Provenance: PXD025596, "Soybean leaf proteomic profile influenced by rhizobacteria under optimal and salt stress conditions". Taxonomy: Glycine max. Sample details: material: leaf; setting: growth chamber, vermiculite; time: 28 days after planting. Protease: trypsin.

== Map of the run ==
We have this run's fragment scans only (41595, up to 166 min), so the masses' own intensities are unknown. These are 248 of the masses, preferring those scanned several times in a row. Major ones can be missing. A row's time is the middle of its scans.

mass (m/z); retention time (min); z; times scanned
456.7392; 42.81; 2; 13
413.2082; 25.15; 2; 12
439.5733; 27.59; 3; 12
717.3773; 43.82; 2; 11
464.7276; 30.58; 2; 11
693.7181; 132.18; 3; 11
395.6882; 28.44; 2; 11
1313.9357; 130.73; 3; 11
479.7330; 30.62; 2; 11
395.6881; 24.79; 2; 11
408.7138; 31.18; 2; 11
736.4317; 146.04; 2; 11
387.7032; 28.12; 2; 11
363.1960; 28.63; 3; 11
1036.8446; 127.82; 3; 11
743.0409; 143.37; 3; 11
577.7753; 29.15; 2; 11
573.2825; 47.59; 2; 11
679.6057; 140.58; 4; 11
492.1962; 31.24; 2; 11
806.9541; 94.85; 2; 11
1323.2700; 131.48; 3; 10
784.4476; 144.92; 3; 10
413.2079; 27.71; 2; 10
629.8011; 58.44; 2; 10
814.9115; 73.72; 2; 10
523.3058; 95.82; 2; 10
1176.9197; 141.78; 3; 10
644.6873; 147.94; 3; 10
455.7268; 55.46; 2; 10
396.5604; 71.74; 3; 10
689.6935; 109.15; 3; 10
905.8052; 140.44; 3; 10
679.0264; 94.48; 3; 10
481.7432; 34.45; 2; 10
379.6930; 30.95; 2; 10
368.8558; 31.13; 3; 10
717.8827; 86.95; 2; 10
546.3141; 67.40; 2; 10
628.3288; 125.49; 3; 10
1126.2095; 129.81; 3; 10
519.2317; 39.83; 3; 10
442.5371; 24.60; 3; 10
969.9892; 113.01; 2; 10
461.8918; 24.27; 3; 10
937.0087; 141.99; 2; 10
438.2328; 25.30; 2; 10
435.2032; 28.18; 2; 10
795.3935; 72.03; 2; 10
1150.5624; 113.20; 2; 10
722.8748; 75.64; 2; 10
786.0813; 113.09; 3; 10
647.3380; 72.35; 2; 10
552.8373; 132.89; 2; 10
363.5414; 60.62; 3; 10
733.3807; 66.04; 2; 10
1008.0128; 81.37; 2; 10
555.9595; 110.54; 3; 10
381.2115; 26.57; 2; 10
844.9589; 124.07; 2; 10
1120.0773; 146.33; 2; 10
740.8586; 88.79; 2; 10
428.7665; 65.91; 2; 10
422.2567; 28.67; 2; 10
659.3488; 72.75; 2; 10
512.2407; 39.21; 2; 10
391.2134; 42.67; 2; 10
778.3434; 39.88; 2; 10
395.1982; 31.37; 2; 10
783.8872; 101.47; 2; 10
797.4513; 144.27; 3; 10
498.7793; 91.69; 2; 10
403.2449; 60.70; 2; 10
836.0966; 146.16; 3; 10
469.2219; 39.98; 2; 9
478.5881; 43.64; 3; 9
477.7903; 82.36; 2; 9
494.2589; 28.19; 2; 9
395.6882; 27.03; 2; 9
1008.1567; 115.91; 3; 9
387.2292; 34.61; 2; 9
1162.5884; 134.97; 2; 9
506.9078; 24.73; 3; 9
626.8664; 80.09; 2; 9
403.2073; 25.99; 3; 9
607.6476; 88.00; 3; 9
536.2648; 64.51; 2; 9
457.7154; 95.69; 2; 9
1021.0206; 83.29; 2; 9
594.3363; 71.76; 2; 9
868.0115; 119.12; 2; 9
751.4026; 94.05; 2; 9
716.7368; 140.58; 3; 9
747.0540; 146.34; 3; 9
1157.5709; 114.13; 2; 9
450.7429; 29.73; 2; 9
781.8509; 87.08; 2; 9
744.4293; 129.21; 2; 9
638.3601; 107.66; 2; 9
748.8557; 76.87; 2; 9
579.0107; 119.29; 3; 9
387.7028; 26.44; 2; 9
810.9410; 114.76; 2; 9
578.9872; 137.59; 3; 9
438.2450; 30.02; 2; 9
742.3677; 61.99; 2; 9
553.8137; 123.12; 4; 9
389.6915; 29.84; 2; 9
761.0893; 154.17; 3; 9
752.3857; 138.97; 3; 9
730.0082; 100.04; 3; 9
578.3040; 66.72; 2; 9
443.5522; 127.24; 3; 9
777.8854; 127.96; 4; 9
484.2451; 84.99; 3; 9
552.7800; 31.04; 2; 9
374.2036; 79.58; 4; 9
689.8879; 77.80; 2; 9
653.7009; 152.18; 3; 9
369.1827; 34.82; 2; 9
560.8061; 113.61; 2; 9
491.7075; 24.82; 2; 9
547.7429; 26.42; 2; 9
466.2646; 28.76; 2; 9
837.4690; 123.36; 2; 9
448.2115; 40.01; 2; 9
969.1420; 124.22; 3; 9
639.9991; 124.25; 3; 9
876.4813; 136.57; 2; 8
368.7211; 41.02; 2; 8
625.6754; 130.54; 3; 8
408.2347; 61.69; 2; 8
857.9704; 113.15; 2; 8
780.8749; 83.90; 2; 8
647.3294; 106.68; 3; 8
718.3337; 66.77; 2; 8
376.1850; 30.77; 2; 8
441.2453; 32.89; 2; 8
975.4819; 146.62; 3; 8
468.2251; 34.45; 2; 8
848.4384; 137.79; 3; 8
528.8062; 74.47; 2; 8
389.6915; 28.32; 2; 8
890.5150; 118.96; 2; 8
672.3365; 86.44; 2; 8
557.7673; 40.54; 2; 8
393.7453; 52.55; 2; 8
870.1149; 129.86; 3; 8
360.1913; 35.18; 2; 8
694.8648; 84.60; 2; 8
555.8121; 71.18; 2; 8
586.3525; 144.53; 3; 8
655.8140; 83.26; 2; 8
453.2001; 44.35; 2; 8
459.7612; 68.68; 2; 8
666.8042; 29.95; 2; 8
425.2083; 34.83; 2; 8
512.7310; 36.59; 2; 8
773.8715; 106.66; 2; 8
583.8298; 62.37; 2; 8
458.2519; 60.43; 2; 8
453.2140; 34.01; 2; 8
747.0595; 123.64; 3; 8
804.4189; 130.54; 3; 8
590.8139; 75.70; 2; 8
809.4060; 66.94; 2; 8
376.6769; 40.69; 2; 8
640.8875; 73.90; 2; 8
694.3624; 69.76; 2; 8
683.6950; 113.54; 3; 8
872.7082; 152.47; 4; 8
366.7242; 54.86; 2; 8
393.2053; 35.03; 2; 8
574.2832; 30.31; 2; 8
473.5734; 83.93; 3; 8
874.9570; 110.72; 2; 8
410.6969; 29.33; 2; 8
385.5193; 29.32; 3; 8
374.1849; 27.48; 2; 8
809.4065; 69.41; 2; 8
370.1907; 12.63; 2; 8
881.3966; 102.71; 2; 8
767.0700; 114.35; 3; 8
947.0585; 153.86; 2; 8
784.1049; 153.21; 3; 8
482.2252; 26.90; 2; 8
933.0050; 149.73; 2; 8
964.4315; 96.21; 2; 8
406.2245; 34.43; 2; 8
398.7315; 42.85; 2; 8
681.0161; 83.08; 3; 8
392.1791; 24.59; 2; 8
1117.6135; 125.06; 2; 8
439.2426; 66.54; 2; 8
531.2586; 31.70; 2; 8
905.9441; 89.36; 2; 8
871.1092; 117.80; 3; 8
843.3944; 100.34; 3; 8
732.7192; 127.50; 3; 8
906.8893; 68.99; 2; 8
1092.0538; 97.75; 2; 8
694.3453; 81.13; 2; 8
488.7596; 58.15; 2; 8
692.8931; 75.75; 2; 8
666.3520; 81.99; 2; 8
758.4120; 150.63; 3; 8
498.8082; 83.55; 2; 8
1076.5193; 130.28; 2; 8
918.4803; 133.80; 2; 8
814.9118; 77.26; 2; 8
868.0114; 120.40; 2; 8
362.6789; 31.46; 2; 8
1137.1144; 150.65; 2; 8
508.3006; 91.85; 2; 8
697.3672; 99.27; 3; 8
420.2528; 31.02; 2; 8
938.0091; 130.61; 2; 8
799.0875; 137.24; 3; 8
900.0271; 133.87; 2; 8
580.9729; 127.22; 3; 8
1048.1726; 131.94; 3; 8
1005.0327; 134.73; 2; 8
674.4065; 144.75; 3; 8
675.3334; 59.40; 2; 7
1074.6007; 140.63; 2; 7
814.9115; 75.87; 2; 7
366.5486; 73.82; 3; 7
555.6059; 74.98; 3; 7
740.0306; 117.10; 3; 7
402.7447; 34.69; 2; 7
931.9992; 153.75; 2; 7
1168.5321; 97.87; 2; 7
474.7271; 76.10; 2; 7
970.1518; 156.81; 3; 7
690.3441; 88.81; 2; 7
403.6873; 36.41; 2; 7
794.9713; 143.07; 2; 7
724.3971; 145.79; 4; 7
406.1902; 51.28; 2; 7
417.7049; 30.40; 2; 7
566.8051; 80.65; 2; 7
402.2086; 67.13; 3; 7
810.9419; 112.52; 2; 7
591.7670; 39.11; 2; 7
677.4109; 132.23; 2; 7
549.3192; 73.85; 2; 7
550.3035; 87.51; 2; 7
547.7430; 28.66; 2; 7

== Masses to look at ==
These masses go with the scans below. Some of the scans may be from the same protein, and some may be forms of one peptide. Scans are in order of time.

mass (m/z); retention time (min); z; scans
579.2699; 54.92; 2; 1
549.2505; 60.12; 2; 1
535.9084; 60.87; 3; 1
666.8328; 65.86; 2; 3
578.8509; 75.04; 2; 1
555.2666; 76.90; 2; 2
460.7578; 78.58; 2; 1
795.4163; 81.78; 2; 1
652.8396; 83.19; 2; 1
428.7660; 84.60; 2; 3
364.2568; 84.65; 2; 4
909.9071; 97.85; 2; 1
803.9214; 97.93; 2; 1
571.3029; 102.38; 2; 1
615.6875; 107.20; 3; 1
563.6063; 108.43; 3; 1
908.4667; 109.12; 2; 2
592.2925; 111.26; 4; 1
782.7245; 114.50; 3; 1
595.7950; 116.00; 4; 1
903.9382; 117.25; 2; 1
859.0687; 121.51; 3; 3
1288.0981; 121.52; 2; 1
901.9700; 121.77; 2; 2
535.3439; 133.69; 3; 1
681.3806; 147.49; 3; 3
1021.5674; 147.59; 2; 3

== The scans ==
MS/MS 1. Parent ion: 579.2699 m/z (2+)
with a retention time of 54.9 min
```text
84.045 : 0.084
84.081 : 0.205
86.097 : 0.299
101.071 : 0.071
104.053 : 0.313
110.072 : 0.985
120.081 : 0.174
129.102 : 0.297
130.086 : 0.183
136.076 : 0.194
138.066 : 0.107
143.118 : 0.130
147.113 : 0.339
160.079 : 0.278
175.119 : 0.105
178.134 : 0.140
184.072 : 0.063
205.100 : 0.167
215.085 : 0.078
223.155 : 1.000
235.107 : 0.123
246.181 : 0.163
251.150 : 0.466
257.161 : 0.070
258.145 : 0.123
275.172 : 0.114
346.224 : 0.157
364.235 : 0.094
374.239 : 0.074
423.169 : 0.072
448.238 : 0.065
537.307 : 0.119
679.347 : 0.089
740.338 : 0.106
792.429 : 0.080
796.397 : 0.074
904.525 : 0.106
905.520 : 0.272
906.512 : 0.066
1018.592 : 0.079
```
Top hit: MTEC(cam)VYVQK [confident, 99%]
Protein: phosphoribosylformylglycinamidine synthase (LOC100818572, K7LRK7)
Marked peaks: 147.113 y1; 104.053 imm. M; 129.102 y1-H2O; 84.081 imm. K-NH3; 136.076 imm. Y; 130.086 y1-NH3; 205.100 a2; 258.145 y2-NH3; 537.307 y4; 275.172 y2; 84.045 imm. E-H2O; 215.085 b2-H2O; 796.397 y6; 374.239 y3; 423.169 int(C(cam)VY); 101.071 imm. Q; 257.161 y2-H2O

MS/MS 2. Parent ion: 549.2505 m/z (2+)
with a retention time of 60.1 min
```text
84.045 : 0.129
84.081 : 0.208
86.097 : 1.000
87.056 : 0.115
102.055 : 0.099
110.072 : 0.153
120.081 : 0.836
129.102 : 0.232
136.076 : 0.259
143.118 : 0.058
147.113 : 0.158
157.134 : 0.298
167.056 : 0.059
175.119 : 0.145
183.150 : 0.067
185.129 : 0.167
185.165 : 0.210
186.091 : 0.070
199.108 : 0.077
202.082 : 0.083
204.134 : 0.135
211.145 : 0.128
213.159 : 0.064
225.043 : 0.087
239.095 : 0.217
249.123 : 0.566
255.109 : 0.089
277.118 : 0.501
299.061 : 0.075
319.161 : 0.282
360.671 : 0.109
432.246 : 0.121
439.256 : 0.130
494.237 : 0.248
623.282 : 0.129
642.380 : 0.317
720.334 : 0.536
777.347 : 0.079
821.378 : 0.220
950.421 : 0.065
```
Top hit: FETPETMSR [confident, 99%]
Protein: Lipoxygenase (LOC100797626, I1LQG7)
Marked peaks: 120.081 imm. F; 249.123 a2; 720.334 y6; 277.118 b2; 494.237 y4; 821.378 y7; 175.119 y1; 84.045 imm. E-H2O; 623.282 y5; 360.671 y6^2; 102.055 imm. E; 950.421 y8

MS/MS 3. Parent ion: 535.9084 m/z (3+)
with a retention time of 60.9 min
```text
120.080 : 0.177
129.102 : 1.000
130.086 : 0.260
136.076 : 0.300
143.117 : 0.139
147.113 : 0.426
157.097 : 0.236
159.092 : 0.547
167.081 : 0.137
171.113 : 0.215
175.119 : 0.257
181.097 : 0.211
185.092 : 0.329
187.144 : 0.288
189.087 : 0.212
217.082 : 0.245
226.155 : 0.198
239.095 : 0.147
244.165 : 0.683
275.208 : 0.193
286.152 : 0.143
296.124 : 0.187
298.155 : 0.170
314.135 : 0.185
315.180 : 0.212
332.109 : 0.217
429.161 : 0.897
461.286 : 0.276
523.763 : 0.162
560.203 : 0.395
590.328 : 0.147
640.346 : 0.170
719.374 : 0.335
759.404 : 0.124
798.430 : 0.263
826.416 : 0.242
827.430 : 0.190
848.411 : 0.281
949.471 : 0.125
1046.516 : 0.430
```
Top hit: MPSEDPTEEEWKK [confident, 99%]
Protein: Lipoxygenase (LOC100797626, I1LQG7)
Marked peaks: 129.102 y1-H2O; 429.161 int(PSED); 159.092 imm. W; 1046.516 y8; 147.113 y1; 560.203 b5; 719.374 y5; 848.411 y6; 461.286 y3; 130.086 y1-NH3; 332.109 int(SED); 275.208 y2; 296.124 int(PSE-H2O); 314.135 int(PSE); 523.763 y8^2; 590.328 y4; 949.471 y7

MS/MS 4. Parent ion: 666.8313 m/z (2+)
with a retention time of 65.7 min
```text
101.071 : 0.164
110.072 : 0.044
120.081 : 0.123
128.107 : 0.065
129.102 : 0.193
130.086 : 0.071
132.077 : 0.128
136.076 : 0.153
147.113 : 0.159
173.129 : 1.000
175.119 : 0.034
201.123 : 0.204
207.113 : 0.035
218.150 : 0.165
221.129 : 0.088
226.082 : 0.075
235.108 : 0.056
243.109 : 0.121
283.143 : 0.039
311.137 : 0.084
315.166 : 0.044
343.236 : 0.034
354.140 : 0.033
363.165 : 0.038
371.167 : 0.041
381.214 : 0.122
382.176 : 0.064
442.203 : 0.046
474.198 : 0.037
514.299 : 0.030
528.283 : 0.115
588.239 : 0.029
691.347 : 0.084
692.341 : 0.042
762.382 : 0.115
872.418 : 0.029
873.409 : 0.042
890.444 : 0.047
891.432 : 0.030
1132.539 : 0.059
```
Top hit: TVNQQAYFYAK [confident, 99%]
Protein: Acid phosphatase (LOC100795218, I1KV09)
Marked peaks: 173.129 a2; 201.123 b2; 129.102 y1-H2O; 218.150 y2; 101.071 imm. Q; 147.113 y1; 136.076 imm. Y; 120.081 imm. F; 381.214 y3; 243.109 int(NQ); 762.382 y6; 528.283 y4; 311.137 int(YF); 691.347 y5; 130.086 y1-NH3; 382.176 int(AYF); 1132.539 y9; 235.108 int(AY); 890.444 y7; 442.203 int(NQQA); 315.166 b3; 873.409 y7-NH3; 371.167 int(NQQ); 283.143 int(YF-CO); 363.165 int(QAY); 207.113 int(AY-CO)

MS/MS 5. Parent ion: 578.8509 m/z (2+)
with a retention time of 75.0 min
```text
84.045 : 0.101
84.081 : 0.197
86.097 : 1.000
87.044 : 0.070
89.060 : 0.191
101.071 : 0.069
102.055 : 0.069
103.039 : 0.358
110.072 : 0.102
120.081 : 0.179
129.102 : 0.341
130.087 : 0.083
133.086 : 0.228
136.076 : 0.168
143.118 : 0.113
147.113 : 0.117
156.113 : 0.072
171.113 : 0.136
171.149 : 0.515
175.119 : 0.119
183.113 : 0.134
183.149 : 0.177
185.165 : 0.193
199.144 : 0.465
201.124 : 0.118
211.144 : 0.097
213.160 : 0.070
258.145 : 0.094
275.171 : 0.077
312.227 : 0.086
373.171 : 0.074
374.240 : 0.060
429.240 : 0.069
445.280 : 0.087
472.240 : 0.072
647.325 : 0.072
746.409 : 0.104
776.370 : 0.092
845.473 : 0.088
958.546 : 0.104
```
Top hit: VVLVDSVAVQK [confident, 99%]
Protein: phosphoribosylformylglycinamidine synthase (LOC100818572, K7LRK7)
Marked peaks: 86.097 imm. L/I; 171.149 a2; 199.144 b2; 129.102 y1-H2O; 84.081 imm. K-NH3; 185.165 int(VL-CO); 171.113 int(VA); 147.113 y1; 143.118 int(VA-CO); 746.409 y7; 84.045 imm. Q-NH3; 258.145 y2-NH3; 845.473 y8; 445.280 y4; 312.227 b3; 130.087 y1-NH3; 275.171 y2; 373.171 int(DSVA); 213.160 int(VL); 101.071 imm. Q; 374.240 y3

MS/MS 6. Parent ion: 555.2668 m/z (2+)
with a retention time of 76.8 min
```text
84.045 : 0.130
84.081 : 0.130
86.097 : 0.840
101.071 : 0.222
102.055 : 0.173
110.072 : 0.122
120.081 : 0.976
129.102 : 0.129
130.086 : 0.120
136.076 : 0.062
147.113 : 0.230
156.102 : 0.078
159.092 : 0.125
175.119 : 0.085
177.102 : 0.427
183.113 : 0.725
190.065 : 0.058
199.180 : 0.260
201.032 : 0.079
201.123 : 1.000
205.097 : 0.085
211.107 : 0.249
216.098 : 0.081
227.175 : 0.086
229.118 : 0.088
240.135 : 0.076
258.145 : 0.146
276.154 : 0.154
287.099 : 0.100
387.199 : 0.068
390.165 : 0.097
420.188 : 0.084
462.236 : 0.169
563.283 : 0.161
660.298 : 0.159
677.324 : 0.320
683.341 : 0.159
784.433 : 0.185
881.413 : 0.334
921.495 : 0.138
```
Top hit: EVGFNTWEK [confident, 99%]
Protein: Acid phosphatase (LOC100795218, I1KV09)
Marked peaks: 201.123 a2; 120.081 imm. F; 177.102 int(GF-CO); 881.413 y7; 677.324 y5; 211.107 b2-H2O; 147.113 y1; 102.055 a1; 462.236 y3; 563.283 y4; 660.298 y5-NH3; 276.154 y2; 258.145 a3; 84.081 imm. K-NH3; 84.045 imm. E-H2O; 129.102 y1-H2O; 159.092 imm. W; 130.086 y1-NH3; 229.118 b2; 205.097 int(GF); 420.188 int(GFNT); 216.098 int(NT)

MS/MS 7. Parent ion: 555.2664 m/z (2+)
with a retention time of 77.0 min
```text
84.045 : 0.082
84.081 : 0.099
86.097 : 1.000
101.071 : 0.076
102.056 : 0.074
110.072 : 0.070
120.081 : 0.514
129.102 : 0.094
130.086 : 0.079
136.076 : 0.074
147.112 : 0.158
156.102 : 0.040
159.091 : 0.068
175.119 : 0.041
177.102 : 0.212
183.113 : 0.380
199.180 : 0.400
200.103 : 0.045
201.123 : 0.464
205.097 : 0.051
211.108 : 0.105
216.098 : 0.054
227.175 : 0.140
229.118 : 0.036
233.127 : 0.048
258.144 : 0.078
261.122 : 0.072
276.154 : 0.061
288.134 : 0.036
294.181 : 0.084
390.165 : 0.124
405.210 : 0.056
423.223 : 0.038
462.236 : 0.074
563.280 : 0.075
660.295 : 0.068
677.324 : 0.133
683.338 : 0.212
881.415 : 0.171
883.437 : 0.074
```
Same precursor as scan 6 and at about the same time. Recurring here: scan 6's b2, y1, y2, y3, y4, y5 and y7.
Top hit: EVGFNTWEK [confident, 99%]
Protein: Acid phosphatase (LOC100795218, I1KV09)
Marked peaks: 120.081 imm. F; 201.123 a2; 881.415 y7; 147.112 y1; 677.324 y5; 211.108 b2-H2O; 84.081 imm. K-NH3; 129.102 y1-H2O; 84.045 imm. E-H2O; 130.086 y1-NH3; 258.144 a3; 563.280 y4; 102.056 a1; 462.236 y3; 159.091 imm. W; 660.295 y5-NH3; 276.154 y2; 229.118 b2

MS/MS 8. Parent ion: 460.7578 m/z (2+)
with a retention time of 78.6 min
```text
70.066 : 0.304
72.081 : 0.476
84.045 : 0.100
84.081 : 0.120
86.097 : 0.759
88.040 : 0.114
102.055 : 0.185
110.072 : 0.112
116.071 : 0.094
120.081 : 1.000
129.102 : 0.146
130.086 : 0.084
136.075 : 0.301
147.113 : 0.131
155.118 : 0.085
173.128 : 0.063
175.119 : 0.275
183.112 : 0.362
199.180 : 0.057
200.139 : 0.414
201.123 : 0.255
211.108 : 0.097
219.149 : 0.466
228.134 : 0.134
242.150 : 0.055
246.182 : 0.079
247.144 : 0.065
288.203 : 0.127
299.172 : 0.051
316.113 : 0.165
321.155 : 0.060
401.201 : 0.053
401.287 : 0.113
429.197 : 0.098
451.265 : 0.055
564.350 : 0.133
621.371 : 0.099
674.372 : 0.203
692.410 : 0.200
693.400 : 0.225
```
Top hit: FVAEDLVK [probable, 90%]
Protein: Chromo domain-containing protein (LOC100818382, I1LIP2)
Marked peaks: 120.081 imm. F; 86.097 imm. L/I; 72.081 imm. V; 219.149 a2; 674.372 y6; 102.055 imm. E; 316.113 int(AED); 129.102 y1-H2O; 147.113 y1; 84.081 imm. K-NH3; 88.040 imm. D; 84.045 imm. E-H2O; 429.197 int(AEDL); 130.086 y1-NH3; 246.182 y2; 247.144 b2

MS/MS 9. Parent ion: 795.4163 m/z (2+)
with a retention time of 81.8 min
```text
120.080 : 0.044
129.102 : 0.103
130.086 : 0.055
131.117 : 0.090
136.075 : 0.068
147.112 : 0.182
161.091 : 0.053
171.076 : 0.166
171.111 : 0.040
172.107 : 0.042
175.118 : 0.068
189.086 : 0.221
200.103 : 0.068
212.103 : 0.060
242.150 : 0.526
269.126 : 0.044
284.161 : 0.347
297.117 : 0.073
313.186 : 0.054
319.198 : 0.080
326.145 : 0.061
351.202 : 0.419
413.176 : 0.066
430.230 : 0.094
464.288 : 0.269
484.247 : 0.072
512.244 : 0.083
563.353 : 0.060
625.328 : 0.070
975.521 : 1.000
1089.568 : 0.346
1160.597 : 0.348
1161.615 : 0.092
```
Top hit: STLQANPNNSVIGFK [confident, 99%]
Protein: phosphoribosylformylglycinamidine synthase (LOC100818572, K7LRK7)
Marked peaks: 975.521 y9; 242.150 int(LQ); 351.202 y3; 1160.597 y11; 284.161 b3-H2O; 1089.568 y10; 464.288 y4; 189.086 b2; 147.112 y1; 171.076 b2-H2O; 129.102 y1-H2O; 430.230 b4; 512.244 int(PNNSV); 625.328 int(PNNSVI); 200.103 int(QA); 413.176 int(PNNS); 326.145 int(NPN); 212.103 int(NP); 563.353 y5; 130.086 y1-NH3; 313.186 int(LQA); 161.091 a2; 120.080 imm. F; 172.107 int(QA-CO); 171.111 int(IG)

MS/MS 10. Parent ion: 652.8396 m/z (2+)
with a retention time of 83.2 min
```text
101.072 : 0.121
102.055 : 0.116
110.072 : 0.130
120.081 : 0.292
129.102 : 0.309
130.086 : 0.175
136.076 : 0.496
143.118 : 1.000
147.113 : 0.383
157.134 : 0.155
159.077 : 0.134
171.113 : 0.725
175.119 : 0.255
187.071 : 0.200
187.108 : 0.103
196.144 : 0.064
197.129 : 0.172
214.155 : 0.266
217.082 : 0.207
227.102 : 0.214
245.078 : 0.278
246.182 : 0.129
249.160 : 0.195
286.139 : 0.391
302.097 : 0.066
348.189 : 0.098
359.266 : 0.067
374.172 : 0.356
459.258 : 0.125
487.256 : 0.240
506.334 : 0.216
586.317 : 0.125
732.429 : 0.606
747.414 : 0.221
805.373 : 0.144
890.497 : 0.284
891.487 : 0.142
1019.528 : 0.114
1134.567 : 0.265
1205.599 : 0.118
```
Top hit: VADEGTPEFLVK [confident, 99%]
Protein: Chromo domain-containing protein (LOC100818382, I1LIP2)
Marked peaks: 143.118 a2; 171.113 b2; 732.429 y6; 286.139 b3; 147.113 y1; 374.172 int(PEF); 129.102 y1-H2O; 120.081 imm. F; 890.497 y8; 245.078 int(DE); 1134.567 y10; 487.256 int(PEFL); 506.334 y4; 227.102 int(PE); 217.082 int(DE-CO); 187.071 int(AD); 130.086 y1-NH3; 159.077 int(GT); 246.182 y2; 1205.599 y11; 102.055 imm. E; 359.266 y3; 302.097 int(DEG)

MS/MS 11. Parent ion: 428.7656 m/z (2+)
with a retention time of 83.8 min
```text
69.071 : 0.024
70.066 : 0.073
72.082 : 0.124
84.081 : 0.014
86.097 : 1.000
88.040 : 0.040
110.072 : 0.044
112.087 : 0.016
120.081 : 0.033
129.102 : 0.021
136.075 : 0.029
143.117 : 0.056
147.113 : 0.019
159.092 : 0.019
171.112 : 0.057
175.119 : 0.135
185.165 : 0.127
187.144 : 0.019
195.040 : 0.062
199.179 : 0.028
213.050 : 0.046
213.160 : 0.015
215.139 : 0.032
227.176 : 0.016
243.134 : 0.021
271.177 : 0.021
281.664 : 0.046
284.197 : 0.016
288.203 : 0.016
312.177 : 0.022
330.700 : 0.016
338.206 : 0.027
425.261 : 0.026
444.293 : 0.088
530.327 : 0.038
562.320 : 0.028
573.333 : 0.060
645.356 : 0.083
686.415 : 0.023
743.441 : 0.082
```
Top hit: IGLEGVIR [confident, 99%]
Protein: Chromo domain-containing protein (LOC100818382, I1LIP2)
Marked peaks: 86.097 imm. L/I; 175.119 y1; 185.165 int(VI-CO); 72.082 imm. V; 444.293 y4; 743.441 y7; 573.333 y5; 171.112 b2; 143.117 a2; 215.139 int(LE-CO); 686.415 y6; 271.177 y2-NH3; 243.134 int(LE); 288.203 y2; 284.197 b3; 112.087 imm. R-NH3; 213.160 int(VI)

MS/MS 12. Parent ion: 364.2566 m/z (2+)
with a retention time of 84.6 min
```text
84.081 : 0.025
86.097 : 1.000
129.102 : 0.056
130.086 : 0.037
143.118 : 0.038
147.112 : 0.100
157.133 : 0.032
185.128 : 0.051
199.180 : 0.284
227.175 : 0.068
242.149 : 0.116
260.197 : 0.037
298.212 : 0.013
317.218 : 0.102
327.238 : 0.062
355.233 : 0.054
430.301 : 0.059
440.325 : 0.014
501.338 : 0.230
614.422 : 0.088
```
Top hit: LLALGIK [probable, 95%]
Protein: Acid phosphatase (LOC100795218, I1KV09)
Marked peaks: 86.097 imm. L/I; 199.180 a2; 501.338 y5; 242.149 int(ALG); 317.218 y3; 147.112 y1; 614.422 y6; 227.175 b2; 430.301 y4; 129.102 y1-H2O; 355.233 int(LALG); 185.128 int(LA); 260.197 y2; 130.086 y1-NH3; 157.133 int(LA-CO); 84.081 imm. K-NH3; 298.212 b3

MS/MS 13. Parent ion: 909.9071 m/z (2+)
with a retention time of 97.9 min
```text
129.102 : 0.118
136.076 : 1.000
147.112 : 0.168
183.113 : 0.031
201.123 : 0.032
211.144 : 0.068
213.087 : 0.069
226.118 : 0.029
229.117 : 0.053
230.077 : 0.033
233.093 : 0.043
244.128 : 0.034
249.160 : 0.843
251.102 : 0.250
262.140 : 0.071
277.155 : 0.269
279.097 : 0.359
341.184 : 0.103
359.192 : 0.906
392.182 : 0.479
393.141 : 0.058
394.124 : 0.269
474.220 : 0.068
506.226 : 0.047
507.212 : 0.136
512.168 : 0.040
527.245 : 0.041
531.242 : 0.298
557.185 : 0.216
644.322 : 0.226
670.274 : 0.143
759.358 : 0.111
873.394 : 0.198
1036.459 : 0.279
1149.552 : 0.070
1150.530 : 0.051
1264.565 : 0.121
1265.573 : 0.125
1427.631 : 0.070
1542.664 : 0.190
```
Top hit: IYDYDIYNDIGDPDK [confident, 99%]
Protein: Lipoxygenase (LOC100797626, I1LQG7)
Marked peaks: 136.076 imm. Y; 359.192 y3; 249.160 a2; 392.182 b3; 279.097 int(YD); 531.242 y5; 1036.459 y9; 277.155 b2; 394.124 int(DYD); 251.102 int(YD-CO); 644.322 y6; 557.185 int(YDYD); 873.394 y8; 1542.664 y13; 147.112 y1; 670.274 b5; 507.212 int(DYDI); 1265.573 y11 iso1; 1264.565 y11; 129.102 y1-H2O; 759.358 y7; 341.184 y3-H2O; 262.140 y2; 1149.552 y10; 1427.631 y12; 213.087 int(DP); 474.220 y4; 393.141 int(YND); 229.117 int(DI); 506.226 int(DIYN); 244.128 y2-H2O; 230.077 int(ND); 201.123 int(DI-CO)

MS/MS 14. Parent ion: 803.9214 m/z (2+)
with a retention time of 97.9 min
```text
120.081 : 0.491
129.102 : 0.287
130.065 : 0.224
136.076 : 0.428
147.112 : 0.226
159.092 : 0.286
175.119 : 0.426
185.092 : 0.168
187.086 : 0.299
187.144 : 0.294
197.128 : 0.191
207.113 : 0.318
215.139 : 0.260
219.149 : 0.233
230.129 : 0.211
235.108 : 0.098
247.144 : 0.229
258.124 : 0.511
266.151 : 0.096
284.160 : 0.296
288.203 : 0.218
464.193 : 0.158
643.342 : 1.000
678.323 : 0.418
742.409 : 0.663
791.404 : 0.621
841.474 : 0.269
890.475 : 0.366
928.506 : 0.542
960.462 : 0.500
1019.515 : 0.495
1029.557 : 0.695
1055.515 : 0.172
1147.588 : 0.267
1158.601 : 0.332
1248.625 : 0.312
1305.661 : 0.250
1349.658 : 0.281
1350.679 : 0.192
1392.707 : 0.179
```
Top hit: LTSFETSVVPEEIR [confident, 99%]
Protein: phosphoribosylformylglycinamidine synthase (LOC100818572, K7LRK7)
Marked peaks: 643.342 y5; 1029.557 y9; 742.409 y6; 928.506 y8; 120.081 imm. F; 175.119 y1; 1158.601 y10; 207.113 int(SF-CO); 284.160 b3-H2O; 187.144 a2; 841.474 y7; 215.139 b2; 1305.661 y11; 288.203 y2; 197.128 b2-H2O; 1392.707 y12; 235.108 int(SF)

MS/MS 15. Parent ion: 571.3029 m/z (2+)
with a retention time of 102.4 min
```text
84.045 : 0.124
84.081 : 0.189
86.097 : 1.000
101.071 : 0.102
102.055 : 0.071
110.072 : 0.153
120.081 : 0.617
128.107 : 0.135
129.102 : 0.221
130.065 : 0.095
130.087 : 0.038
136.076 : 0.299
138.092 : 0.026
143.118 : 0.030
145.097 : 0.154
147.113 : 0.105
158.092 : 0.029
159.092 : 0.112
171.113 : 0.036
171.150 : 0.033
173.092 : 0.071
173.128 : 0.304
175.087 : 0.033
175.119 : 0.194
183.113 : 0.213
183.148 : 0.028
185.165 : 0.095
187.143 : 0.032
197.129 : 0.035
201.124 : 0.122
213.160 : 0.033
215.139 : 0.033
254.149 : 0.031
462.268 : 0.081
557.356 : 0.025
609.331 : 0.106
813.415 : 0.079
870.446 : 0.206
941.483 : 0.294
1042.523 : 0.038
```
Top hit: VTAGGFFSSLR [confident, 99%]
Protein: Lipoxygenase (LOC100797626, I1LQG7)
Marked peaks: 86.097 imm. L/I; 120.081 imm. F; 173.128 a2; 941.483 y9; 183.113 b2-H2O; 870.446 y8; 175.119 y1; 145.097 int(TA-CO); 201.124 b2; 609.331 y5; 462.268 y4; 813.415 y7; 173.092 int(TA); 1042.523 y10; 254.149 b3-H2O; 158.092 y1-NH3

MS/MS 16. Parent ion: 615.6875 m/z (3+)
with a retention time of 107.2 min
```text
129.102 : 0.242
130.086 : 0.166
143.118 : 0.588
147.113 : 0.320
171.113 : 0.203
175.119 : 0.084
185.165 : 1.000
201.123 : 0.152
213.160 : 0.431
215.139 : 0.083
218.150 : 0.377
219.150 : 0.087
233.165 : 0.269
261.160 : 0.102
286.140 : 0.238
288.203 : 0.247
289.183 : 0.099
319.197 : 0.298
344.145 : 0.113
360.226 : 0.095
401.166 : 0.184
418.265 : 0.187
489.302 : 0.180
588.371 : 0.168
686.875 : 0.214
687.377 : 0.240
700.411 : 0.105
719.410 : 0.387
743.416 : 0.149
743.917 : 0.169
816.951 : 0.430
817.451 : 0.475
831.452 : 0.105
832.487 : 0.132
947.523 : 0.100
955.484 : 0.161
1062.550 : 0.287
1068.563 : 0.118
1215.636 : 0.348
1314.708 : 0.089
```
Top hit: IVFLSERPLSLGDVTAK [probable, 90%]
Protein: Acid phosphatase (LOC100795218, I1KV09)
Marked peaks: 185.165 a2; 143.118 int(LG-CO); 817.451 y15^2 iso1; 213.160 b2; 816.951 y15^2; 218.150 y2; 147.113 y1; 319.197 y3; 233.165 int(FL-CO); 129.102 y1-H2O; 687.377 y13^2 iso1; 286.140 int(LGD); 686.875 y13^2; 171.113 int(LG); 418.265 y4; 743.917 y14^2 iso1; 130.086 y1-NH3; 201.123 y2-NH3; 743.416 y14^2; 261.160 int(FL); 360.226 b3

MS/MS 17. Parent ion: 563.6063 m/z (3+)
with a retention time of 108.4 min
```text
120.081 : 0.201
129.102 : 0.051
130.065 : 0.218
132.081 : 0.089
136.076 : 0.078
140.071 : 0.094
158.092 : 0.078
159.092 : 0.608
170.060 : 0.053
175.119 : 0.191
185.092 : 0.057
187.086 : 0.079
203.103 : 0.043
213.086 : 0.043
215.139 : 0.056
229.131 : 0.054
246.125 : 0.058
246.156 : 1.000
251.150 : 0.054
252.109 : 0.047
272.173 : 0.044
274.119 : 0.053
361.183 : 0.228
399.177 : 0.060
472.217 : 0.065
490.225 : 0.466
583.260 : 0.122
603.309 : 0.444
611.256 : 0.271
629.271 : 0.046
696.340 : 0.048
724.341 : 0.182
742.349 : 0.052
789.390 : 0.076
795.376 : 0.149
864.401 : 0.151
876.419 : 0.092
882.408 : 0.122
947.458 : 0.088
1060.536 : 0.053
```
Top hit: ETFNHLASWLEDAR [confident, 99%]
Protein: Guanine nucleotide regulatory protein (RAB2, I1L068)
Marked peaks: 246.156 y2; 159.092 imm. W; 490.225 y4; 603.309 y5; 611.256 b5-H2O; 361.183 y3; 120.081 imm. F; 175.119 y1; 724.341 b6-H2O; 795.376 b7-H2O; 882.408 b8-H2O; 876.419 y7; 947.458 y8; 158.092 y1-NH3; 789.390 y6; 472.217 y4-H2O; 399.177 int(FNH); 246.125 int(SW-CO); 229.131 y2-NH3; 251.150 int(HL); 274.119 int(SW); 1060.536 y9; 742.349 b6; 252.109 int(NH); 629.271 b5; 213.086 b2-H2O; 203.103 a2

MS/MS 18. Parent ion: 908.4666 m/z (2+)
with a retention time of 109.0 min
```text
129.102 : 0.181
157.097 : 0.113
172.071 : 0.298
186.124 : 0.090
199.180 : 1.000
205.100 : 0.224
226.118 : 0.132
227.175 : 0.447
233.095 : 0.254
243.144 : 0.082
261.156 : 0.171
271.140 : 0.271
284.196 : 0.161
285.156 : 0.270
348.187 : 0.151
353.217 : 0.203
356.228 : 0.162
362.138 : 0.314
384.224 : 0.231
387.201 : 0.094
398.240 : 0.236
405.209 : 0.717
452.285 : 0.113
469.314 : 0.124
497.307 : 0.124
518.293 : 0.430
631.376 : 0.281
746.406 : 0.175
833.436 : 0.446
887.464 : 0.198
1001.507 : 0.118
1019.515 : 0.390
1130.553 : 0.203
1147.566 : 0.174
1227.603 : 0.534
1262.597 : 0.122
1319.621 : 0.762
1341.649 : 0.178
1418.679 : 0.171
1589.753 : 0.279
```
Top hit: IIGNVGDQWSDLLGSNK [confident, 99%]
Protein: Acid phosphatase (LOC100795218, I1KV09)
Marked peaks: 199.180 a2; 1319.621 y12; 405.209 y4; 227.175 b2; 833.436 y8; 518.293 y5; 1019.515 y9; 172.071 int(GN); 631.376 y6; 1589.753 y15; 271.140 int(GNV); 285.156 int(IGN); 398.240 b4; 384.224 int(IGNV); 1130.553 y10-NH3; 129.102 y1-H2O; 746.406 y7; 1147.566 y10; 1418.679 y13; 261.156 y2; 284.196 b3; 348.187 y3; 497.307 b5; 469.314 a5; 1262.597 y11; 1001.507 y9-H2O; 157.097 int(VG); 387.201 y4-H2O; 243.144 y2-H2O

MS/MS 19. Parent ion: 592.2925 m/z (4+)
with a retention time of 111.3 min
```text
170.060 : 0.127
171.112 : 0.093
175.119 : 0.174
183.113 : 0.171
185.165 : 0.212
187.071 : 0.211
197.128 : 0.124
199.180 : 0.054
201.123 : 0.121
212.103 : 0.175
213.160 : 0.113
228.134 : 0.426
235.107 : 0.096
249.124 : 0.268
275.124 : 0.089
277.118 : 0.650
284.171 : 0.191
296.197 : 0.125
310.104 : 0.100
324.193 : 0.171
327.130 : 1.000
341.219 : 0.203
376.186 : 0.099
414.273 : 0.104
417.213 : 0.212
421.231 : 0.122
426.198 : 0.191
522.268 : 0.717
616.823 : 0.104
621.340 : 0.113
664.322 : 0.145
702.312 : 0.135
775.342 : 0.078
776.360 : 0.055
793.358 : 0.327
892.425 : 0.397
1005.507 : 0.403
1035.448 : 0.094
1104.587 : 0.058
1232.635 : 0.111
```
Top hit: FEVPNDFGEVGAVLVENEHHK [confident, 99%]
Protein: Lipoxygenase (LOC100797626, I1LQG7)
Marked peaks: 327.130 int(PND); 277.118 b2; 228.134 int(VGA); 1005.507 y8; 892.425 y7; 793.358 y6; 249.124 a2; 341.219 int(GAVL); 284.171 y2; 426.198 int(VPND); 664.322 y5; 702.312 b6; 421.231 y3; 1232.635 y11; 616.823 y11^2; 376.186 b3; 1035.448 b9; 775.342 y6-H2O; 1104.587 y9

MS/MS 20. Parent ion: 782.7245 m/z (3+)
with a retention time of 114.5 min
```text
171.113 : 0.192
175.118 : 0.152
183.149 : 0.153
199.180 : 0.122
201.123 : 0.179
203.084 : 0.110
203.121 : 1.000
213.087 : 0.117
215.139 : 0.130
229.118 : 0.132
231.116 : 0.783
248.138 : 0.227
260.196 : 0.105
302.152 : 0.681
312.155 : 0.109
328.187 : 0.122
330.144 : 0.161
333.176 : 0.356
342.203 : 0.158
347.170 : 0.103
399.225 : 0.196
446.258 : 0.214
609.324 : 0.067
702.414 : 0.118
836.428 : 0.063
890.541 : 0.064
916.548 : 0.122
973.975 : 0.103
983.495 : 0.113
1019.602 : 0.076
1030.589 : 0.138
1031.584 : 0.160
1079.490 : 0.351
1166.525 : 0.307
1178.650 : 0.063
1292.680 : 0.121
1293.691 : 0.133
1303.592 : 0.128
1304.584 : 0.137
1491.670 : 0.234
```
Top hit: VMAVLDILSTHSPDEEYIGEK [probable, 90%]
Protein: Lipoxygenase (LOC100797626, I1LQG7)
Marked peaks: 203.121 a2; 231.116 b2; 302.152 b3; 333.176 y3; 1079.490 y9; 1166.525 y10; 1491.670 y13; 446.258 y4; 399.225 int(AVLD); 171.113 int(AV); 201.123 int(LS); 342.203 int(LDI); 229.118 int(LD); 1303.592 y11; 328.187 int(VLD); 213.087 int(PD); 203.084 int(MA); 609.324 y5

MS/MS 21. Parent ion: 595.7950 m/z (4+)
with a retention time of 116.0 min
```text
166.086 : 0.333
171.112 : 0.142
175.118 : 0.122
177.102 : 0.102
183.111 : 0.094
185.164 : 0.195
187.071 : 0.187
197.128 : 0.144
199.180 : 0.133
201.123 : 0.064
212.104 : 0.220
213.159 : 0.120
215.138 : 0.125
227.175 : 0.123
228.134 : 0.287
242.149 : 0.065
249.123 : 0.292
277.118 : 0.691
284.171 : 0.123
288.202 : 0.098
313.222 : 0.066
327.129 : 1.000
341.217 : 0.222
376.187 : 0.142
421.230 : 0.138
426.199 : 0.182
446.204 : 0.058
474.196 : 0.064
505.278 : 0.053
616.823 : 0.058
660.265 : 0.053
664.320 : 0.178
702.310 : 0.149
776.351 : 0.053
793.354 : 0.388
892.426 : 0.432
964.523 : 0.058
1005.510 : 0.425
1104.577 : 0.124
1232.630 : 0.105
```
Top hit: FEVPNDFGEIGAVLVENEHHK [confident, 99%]
Protein: a variant or close relative of Lipoxygenase (LOC100797626, I1LQG7)
Marked peaks: 327.129 int(PND); 277.118 b2; 892.426 y7; 1005.510 y8; 793.354 y6; 249.123 a2; 228.134 int(GAV); 341.217 int(IGAV); 212.104 int(PN); 185.164 int(VL-CO); 187.071 int(GE); 426.199 int(VPND); 664.320 y5; 702.310 b6; 197.128 int(VP); 376.187 b3; 171.112 int(IG); 421.230 y3; 1104.577 y9; 284.171 y2; 213.159 int(VL); 1232.630 y11; 242.149 int(IGA); 474.196 int(PNDF); 616.823 y11^2; 660.265 int(PNDFGE)

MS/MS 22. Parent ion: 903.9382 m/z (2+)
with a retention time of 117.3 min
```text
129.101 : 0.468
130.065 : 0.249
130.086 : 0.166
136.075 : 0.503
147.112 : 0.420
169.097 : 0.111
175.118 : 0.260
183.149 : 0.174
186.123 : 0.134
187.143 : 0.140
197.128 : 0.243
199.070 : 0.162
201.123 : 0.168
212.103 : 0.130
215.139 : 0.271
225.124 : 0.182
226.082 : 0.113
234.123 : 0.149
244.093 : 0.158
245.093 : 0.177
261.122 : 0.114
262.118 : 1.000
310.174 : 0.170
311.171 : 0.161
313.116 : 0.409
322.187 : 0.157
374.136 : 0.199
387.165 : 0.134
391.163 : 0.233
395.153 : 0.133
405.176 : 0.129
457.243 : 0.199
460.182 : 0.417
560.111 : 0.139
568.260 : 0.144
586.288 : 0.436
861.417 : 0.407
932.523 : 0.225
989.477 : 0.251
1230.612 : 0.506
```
Top hit: FNESVLQQFQEFYK [confident, 99%]
Protein: phosphoribosylformylglycinamidine synthase (LOC100818572, K7LRK7)
Marked peaks: 262.118 b2; 1230.612 y9; 136.075 imm. Y; 129.101 y1-H2O; 586.288 y4; 147.112 y1; 460.182 b4-H2O; 861.417 y6; 989.477 y7; 391.163 b3; 457.243 y3; 374.136 b3-NH3; 245.093 b2-NH3; 310.174 y2; 130.086 y1-NH3; 244.093 int(NE); 234.123 a2; 387.165 int(FQE-H2O); 405.176 int(FQE); 226.082 int(NE-H2O)

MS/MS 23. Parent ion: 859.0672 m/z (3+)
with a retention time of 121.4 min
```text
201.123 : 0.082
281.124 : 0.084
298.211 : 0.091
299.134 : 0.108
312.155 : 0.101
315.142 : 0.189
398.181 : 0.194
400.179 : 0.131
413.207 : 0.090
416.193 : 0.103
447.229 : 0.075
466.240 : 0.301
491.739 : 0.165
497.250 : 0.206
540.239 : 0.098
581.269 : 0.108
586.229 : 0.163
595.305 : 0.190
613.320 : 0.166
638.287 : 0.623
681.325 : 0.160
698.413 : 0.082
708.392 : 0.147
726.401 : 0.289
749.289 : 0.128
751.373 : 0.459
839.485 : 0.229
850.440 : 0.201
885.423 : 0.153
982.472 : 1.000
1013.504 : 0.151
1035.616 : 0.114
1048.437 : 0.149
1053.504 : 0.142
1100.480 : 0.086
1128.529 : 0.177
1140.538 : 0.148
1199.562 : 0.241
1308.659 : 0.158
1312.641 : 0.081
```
Top hit: WQTVPAAC(cam)GEYIADYVLGDQYR [confident, 99%]
Protein: Acid phosphatase (LOC100795218, I1KV09)
Marked peaks: 638.287 y5; 751.373 y6; 466.240 y3; 1199.562 y10; 497.250 b4-H2O; 850.440 y7; 398.181 b3-H2O; 315.142 b2; 1128.529 y9; 586.229 int(PAAC(cam)GE); 1013.504 y8; 581.269 y4; 416.193 b3; 1100.480 b10; 201.123 int(TV); 1312.641 y11
Probable co-eluting peptide: IPDVTSLIPVPSNTSAPGFSFGNTR [z=3] - 447.229 y4; 613.320 b6; 681.325 y6; 726.401 b7; 839.485 b8; 885.423 y8; 982.472 y9; 1053.504 y10; 1140.538 y11

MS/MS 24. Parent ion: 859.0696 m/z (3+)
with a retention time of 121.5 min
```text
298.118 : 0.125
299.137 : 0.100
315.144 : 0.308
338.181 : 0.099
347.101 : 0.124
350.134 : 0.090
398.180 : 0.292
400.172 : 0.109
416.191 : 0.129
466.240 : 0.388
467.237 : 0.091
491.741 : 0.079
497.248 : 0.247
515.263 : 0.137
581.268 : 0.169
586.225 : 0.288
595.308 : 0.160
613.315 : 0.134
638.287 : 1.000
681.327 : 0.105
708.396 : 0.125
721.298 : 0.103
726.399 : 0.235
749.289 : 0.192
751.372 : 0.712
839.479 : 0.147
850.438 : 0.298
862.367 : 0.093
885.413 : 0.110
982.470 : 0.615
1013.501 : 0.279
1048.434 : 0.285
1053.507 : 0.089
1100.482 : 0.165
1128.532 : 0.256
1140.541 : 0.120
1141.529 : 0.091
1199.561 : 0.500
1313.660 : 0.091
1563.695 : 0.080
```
The same precursor as scan 23 and at about the same time. The peaks in common include scan 23's y3, y4, y5, y6, y7, y8, y9 and y10.
Top hit: WQTVPAAC(cam)GEYIADYVLGDQYR [confident, 99%]
Protein: Acid phosphatase (LOC100795218, I1KV09)
Marked peaks: 638.287 y5; 751.372 y6; 1199.561 y10; 466.240 y3; 315.144 b2; 850.438 y7; 398.180 b3-H2O; 586.225 int(PAAC(cam)GE); 1013.501 y8; 1128.532 y9; 497.248 b4-H2O; 581.268 y4; 1100.482 b10; 515.263 b4; 416.191 b3; 298.118 b2-NH3; 347.101 int(C(cam)GE); 338.181 y2; 350.134 int(GEY)
Probable co-eluting peptide: IPDVTSLIPVPSNTSAPGFSFGNTR [z=3] - 613.315 b6; 681.327 y6; 726.399 b7; 839.479 b8; 885.413 y8; 982.470 y9; 1053.507 y10; 1140.541 y11

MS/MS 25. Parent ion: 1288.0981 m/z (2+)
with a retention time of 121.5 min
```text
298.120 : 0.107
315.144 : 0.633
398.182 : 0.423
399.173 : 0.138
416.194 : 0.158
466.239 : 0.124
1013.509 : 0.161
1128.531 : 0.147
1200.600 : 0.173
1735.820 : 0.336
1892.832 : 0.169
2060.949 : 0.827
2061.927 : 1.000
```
Same neutral mass as scan 23, in a different charge state and at about the same time. Shared peaks include that scan's b2, b3, y3, y8 and y9.
Top hit: WQTVPAAC(cam)GEYIADYVLGDQYR [probable, 90%]
Protein: Acid phosphatase (LOC100795218, I1KV09)
Marked peaks: 2060.949 y18; 315.144 b2; 398.182 b3-H2O; 1892.832 y16; 1013.509 y8; 416.194 b3; 1128.531 y9; 399.173 b3-NH3; 466.239 y3; 298.120 b2-NH3

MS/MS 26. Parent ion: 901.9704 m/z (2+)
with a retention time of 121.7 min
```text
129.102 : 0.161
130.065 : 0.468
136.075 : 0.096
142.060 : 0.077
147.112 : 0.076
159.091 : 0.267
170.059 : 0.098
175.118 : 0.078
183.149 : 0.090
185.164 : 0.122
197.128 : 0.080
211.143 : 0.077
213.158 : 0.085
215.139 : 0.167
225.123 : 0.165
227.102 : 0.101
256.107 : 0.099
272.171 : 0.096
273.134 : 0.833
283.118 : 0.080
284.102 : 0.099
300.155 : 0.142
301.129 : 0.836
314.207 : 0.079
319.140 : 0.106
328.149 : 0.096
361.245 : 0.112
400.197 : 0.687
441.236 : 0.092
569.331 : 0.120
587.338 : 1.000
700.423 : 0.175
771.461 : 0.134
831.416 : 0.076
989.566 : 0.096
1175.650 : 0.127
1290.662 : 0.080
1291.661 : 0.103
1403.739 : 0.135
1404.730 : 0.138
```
Top hit: NWVLDGEAFALPETLK [confident, 99%]
Protein: Acid phosphatase (LOC100795218, I1KV09)
Marked peaks: 587.338 y5; 301.129 b2; 273.134 a2; 400.197 b3; 159.091 imm. W; 700.423 y6; 215.139 int(TL); 129.102 y1-H2O; 1404.730 y13 iso1; 1403.739 y13; 771.461 y7; 185.164 int(VL-CO); 569.331 y5-H2O; 361.245 y3; 1291.661 y12 iso1; 227.102 int(PE); 284.102 b2-NH3; 989.566 y9; 328.149 int(PET); 441.236 int(LPET); 183.149 int(LP-CO); 213.158 int(VL); 283.118 b2-H2O; 197.128 int(TL-H2O); 1290.662 y12; 211.143 int(LP); 147.112 y1

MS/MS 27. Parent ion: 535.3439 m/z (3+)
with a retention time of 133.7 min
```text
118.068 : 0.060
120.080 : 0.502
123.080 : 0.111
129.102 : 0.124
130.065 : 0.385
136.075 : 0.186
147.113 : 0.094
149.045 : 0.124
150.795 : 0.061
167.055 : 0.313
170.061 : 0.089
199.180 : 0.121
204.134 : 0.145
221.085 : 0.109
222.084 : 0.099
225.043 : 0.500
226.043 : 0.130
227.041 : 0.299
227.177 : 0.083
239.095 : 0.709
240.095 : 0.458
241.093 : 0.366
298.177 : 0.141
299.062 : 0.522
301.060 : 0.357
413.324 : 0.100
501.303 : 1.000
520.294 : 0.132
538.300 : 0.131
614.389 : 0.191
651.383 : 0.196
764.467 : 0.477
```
Top hit: TLHSVLLILLPSLGK [confident, 99%]
Protein: Lipoxygenase (LOC100797626, I1LQG7)
Marked peaks: 501.303 y5; 764.467 b7; 651.383 b6; 614.389 y6; 204.134 y2; 298.177 int(LPS); 520.294 b5-H2O; 538.300 b5; 129.102 y1-H2O; 147.113 y1

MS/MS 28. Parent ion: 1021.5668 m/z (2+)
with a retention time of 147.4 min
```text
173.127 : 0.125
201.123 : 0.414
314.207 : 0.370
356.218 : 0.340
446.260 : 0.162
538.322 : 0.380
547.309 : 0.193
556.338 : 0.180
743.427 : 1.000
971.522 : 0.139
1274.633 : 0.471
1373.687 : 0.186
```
Top hit: SLLLELVSSELDPVTGLEK [probable, 90%]
Protein: Lipoxygenase (LOC100797626, I1LQG7)
Marked peaks: 743.427 y7; 1274.633 y12; 201.123 b2; 538.322 b5-H2O; 314.207 b3; 356.218 int(LLE); 547.309 y5; 556.338 b5; 446.260 y4; 971.522 y9; 173.127 a2

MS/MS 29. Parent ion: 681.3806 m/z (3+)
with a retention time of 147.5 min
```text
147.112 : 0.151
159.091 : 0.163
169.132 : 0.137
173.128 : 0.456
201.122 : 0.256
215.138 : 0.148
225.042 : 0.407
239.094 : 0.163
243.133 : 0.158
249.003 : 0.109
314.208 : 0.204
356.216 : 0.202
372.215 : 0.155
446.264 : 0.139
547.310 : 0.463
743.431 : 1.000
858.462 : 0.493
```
Same neutral mass as scan 28, at another charge and at about the same time. Recurring here: that scan's b2, b3, y4, y5 and y7.
Top hit: SLLLELVSSELDPVTGLEK [probable, 90%]
Protein: Lipoxygenase (LOC100797626, I1LQG7)
Marked peaks: 743.431 y7; 858.462 y8; 547.310 y5; 173.128 a2; 201.122 b2; 314.208 b3; 356.216 int(LLE); 243.133 int(LE); 372.215 y7^2; 147.112 y1; 215.138 int(LE-CO); 446.264 y4

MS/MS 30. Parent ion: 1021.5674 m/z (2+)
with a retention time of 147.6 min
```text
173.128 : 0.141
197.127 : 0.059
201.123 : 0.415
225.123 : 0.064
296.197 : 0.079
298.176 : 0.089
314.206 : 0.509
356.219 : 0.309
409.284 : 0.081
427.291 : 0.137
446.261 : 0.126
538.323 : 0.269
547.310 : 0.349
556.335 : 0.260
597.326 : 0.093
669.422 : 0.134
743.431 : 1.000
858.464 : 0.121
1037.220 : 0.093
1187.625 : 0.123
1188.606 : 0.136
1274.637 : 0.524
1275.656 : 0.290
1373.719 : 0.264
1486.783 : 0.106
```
The same neutral mass as scan 29, in a different charge state and at about the same time. Recurring here: that scan's b2, b3, y4, y5, y7 and y8.
Top hit: SLLLELVSSELDPVTGLEK [confident, 99%]
Protein: Lipoxygenase (LOC100797626, I1LQG7)
Marked peaks: 743.431 y7; 1274.637 y12; 314.206 b3; 201.123 b2; 547.310 y5; 356.219 int(LLE); 538.323 b5-H2O; 1373.719 y13; 556.335 b5; 173.128 a2; 427.291 b4; 669.422 b6; 446.261 y4; 1187.625 y11; 858.464 y8; 1486.783 y14; 597.326 int(PVTGLE); 298.176 int(PVT); 409.284 b4-H2O; 296.197 b3-H2O; 197.127 int(PV)

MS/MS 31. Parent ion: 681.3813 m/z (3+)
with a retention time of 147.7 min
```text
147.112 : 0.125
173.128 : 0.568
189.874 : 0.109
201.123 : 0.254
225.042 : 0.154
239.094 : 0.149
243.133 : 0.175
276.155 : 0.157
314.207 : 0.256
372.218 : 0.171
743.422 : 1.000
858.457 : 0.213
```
Same neutral mass as scan 30, in a different charge state and at about the same time. Shared peaks include that scan's b2, b3, y7 and y8.
Top hit: SLLLELVSSELDPVTGLEK [probable, 90%]
Protein: Lipoxygenase (LOC100797626, I1LQG7)
Marked peaks: 743.422 y7; 173.128 a2; 314.207 b3; 201.123 b2; 858.457 y8; 243.133 int(LE); 372.218 y7^2; 276.155 y2; 147.112 y1

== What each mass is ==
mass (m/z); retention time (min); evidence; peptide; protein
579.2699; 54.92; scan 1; MTEC(cam)VYVQK; phosphoribosylformylglycinamidine synthase (K7LRK7)
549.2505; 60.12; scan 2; FETPETMSR; Lipoxygenase (I1LQG7)
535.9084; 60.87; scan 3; MPSEDPTEEEWKK; Lipoxygenase (I1LQG7)
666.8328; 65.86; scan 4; TVNQQAYFYAK; Acid phosphatase (I1KV09)
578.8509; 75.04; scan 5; VVLVDSVAVQK; phosphoribosylformylglycinamidine synthase (K7LRK7)
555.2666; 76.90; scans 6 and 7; EVGFNTWEK; Acid phosphatase (I1KV09)
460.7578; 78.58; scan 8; FVAEDLVK; Chromo domain-containing protein (I1LIP2)
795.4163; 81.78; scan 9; STLQANPNNSVIGFK; phosphoribosylformylglycinamidine synthase (K7LRK7)
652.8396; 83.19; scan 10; VADEGTPEFLVK; Chromo domain-containing protein (I1LIP2)
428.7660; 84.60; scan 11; IGLEGVIR; Chromo domain-containing protein (I1LIP2)
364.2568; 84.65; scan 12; LLALGIK; Acid phosphatase (I1KV09)
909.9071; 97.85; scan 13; IYDYDIYNDIGDPDK; Lipoxygenase (I1LQG7)
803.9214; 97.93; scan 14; LTSFETSVVPEEIR; phosphoribosylformylglycinamidine synthase (K7LRK7)
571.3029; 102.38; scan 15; VTAGGFFSSLR; Lipoxygenase (I1LQG7)
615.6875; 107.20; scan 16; IVFLSERPLSLGDVTAK; Acid phosphatase (I1KV09)
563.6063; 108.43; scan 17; ETFNHLASWLEDAR; RAB2
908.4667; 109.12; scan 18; IIGNVGDQWSDLLGSNK; Acid phosphatase (I1KV09)
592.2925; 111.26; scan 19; FEVPNDFGEVGAVLVENEHHK; Lipoxygenase (I1LQG7)
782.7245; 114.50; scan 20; VMAVLDILSTHSPDEEYIGEK; Lipoxygenase (I1LQG7)
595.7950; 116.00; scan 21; FEVPNDFGEIGAVLVENEHHK; a variant or close relative of Lipoxygenase (I1LQG7)
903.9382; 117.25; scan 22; FNESVLQQFQEFYK; phosphoribosylformylglycinamidine synthase (K7LRK7)
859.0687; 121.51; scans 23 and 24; WQTVPAAC(cam)GEYIADYVLGDQYR; Acid phosphatase (I1KV09)
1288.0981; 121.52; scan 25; WQTVPAAC(cam)GEYIADYVLGDQYR; Acid phosphatase (I1KV09)
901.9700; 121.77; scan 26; NWVLDGEAFALPETLK; Acid phosphatase (I1KV09)
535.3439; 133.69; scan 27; TLHSVLLILLPSLGK; Lipoxygenase (I1LQG7)
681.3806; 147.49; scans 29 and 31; SLLLELVSSELDPVTGLEK; Lipoxygenase (I1LQG7)
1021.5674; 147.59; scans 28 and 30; SLLLELVSSELDPVTGLEK; Lipoxygenase (I1LQG7)

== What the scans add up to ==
- Scans 1, 5, 9, 14 and 22: 5 peptides of phosphoribosylformylglycinamidine synthase (LOC100818572, K7LRK7). These scans cover residues 236-258, 343-357, 684-694 and 1213-1226 of its 1410 residues.
- Scans 2, 3, 13, 15, 19, 20, 21, 27, 28, 29, 30 and 31: 9 peptides of Lipoxygenase (LOC100797626, I1LQG7) or of its close relatives.
- Scans 4, 6, 7, 12, 16, 18, 23, 24, 25 and 26: 7 peptides of Acid phosphatase (LOC100795218, I1KV09). These scans cover residues 72-93, 98-108, 150-165, 170-193, 197-205 and 237-253 of its 267 residues.
- Scans 8, 10 and 11: 3 peptides of Chromo domain-containing protein (LOC100818382, I1LIP2). These scans cover residues 245-252, 296-303 and 322-333 of its 382 residues.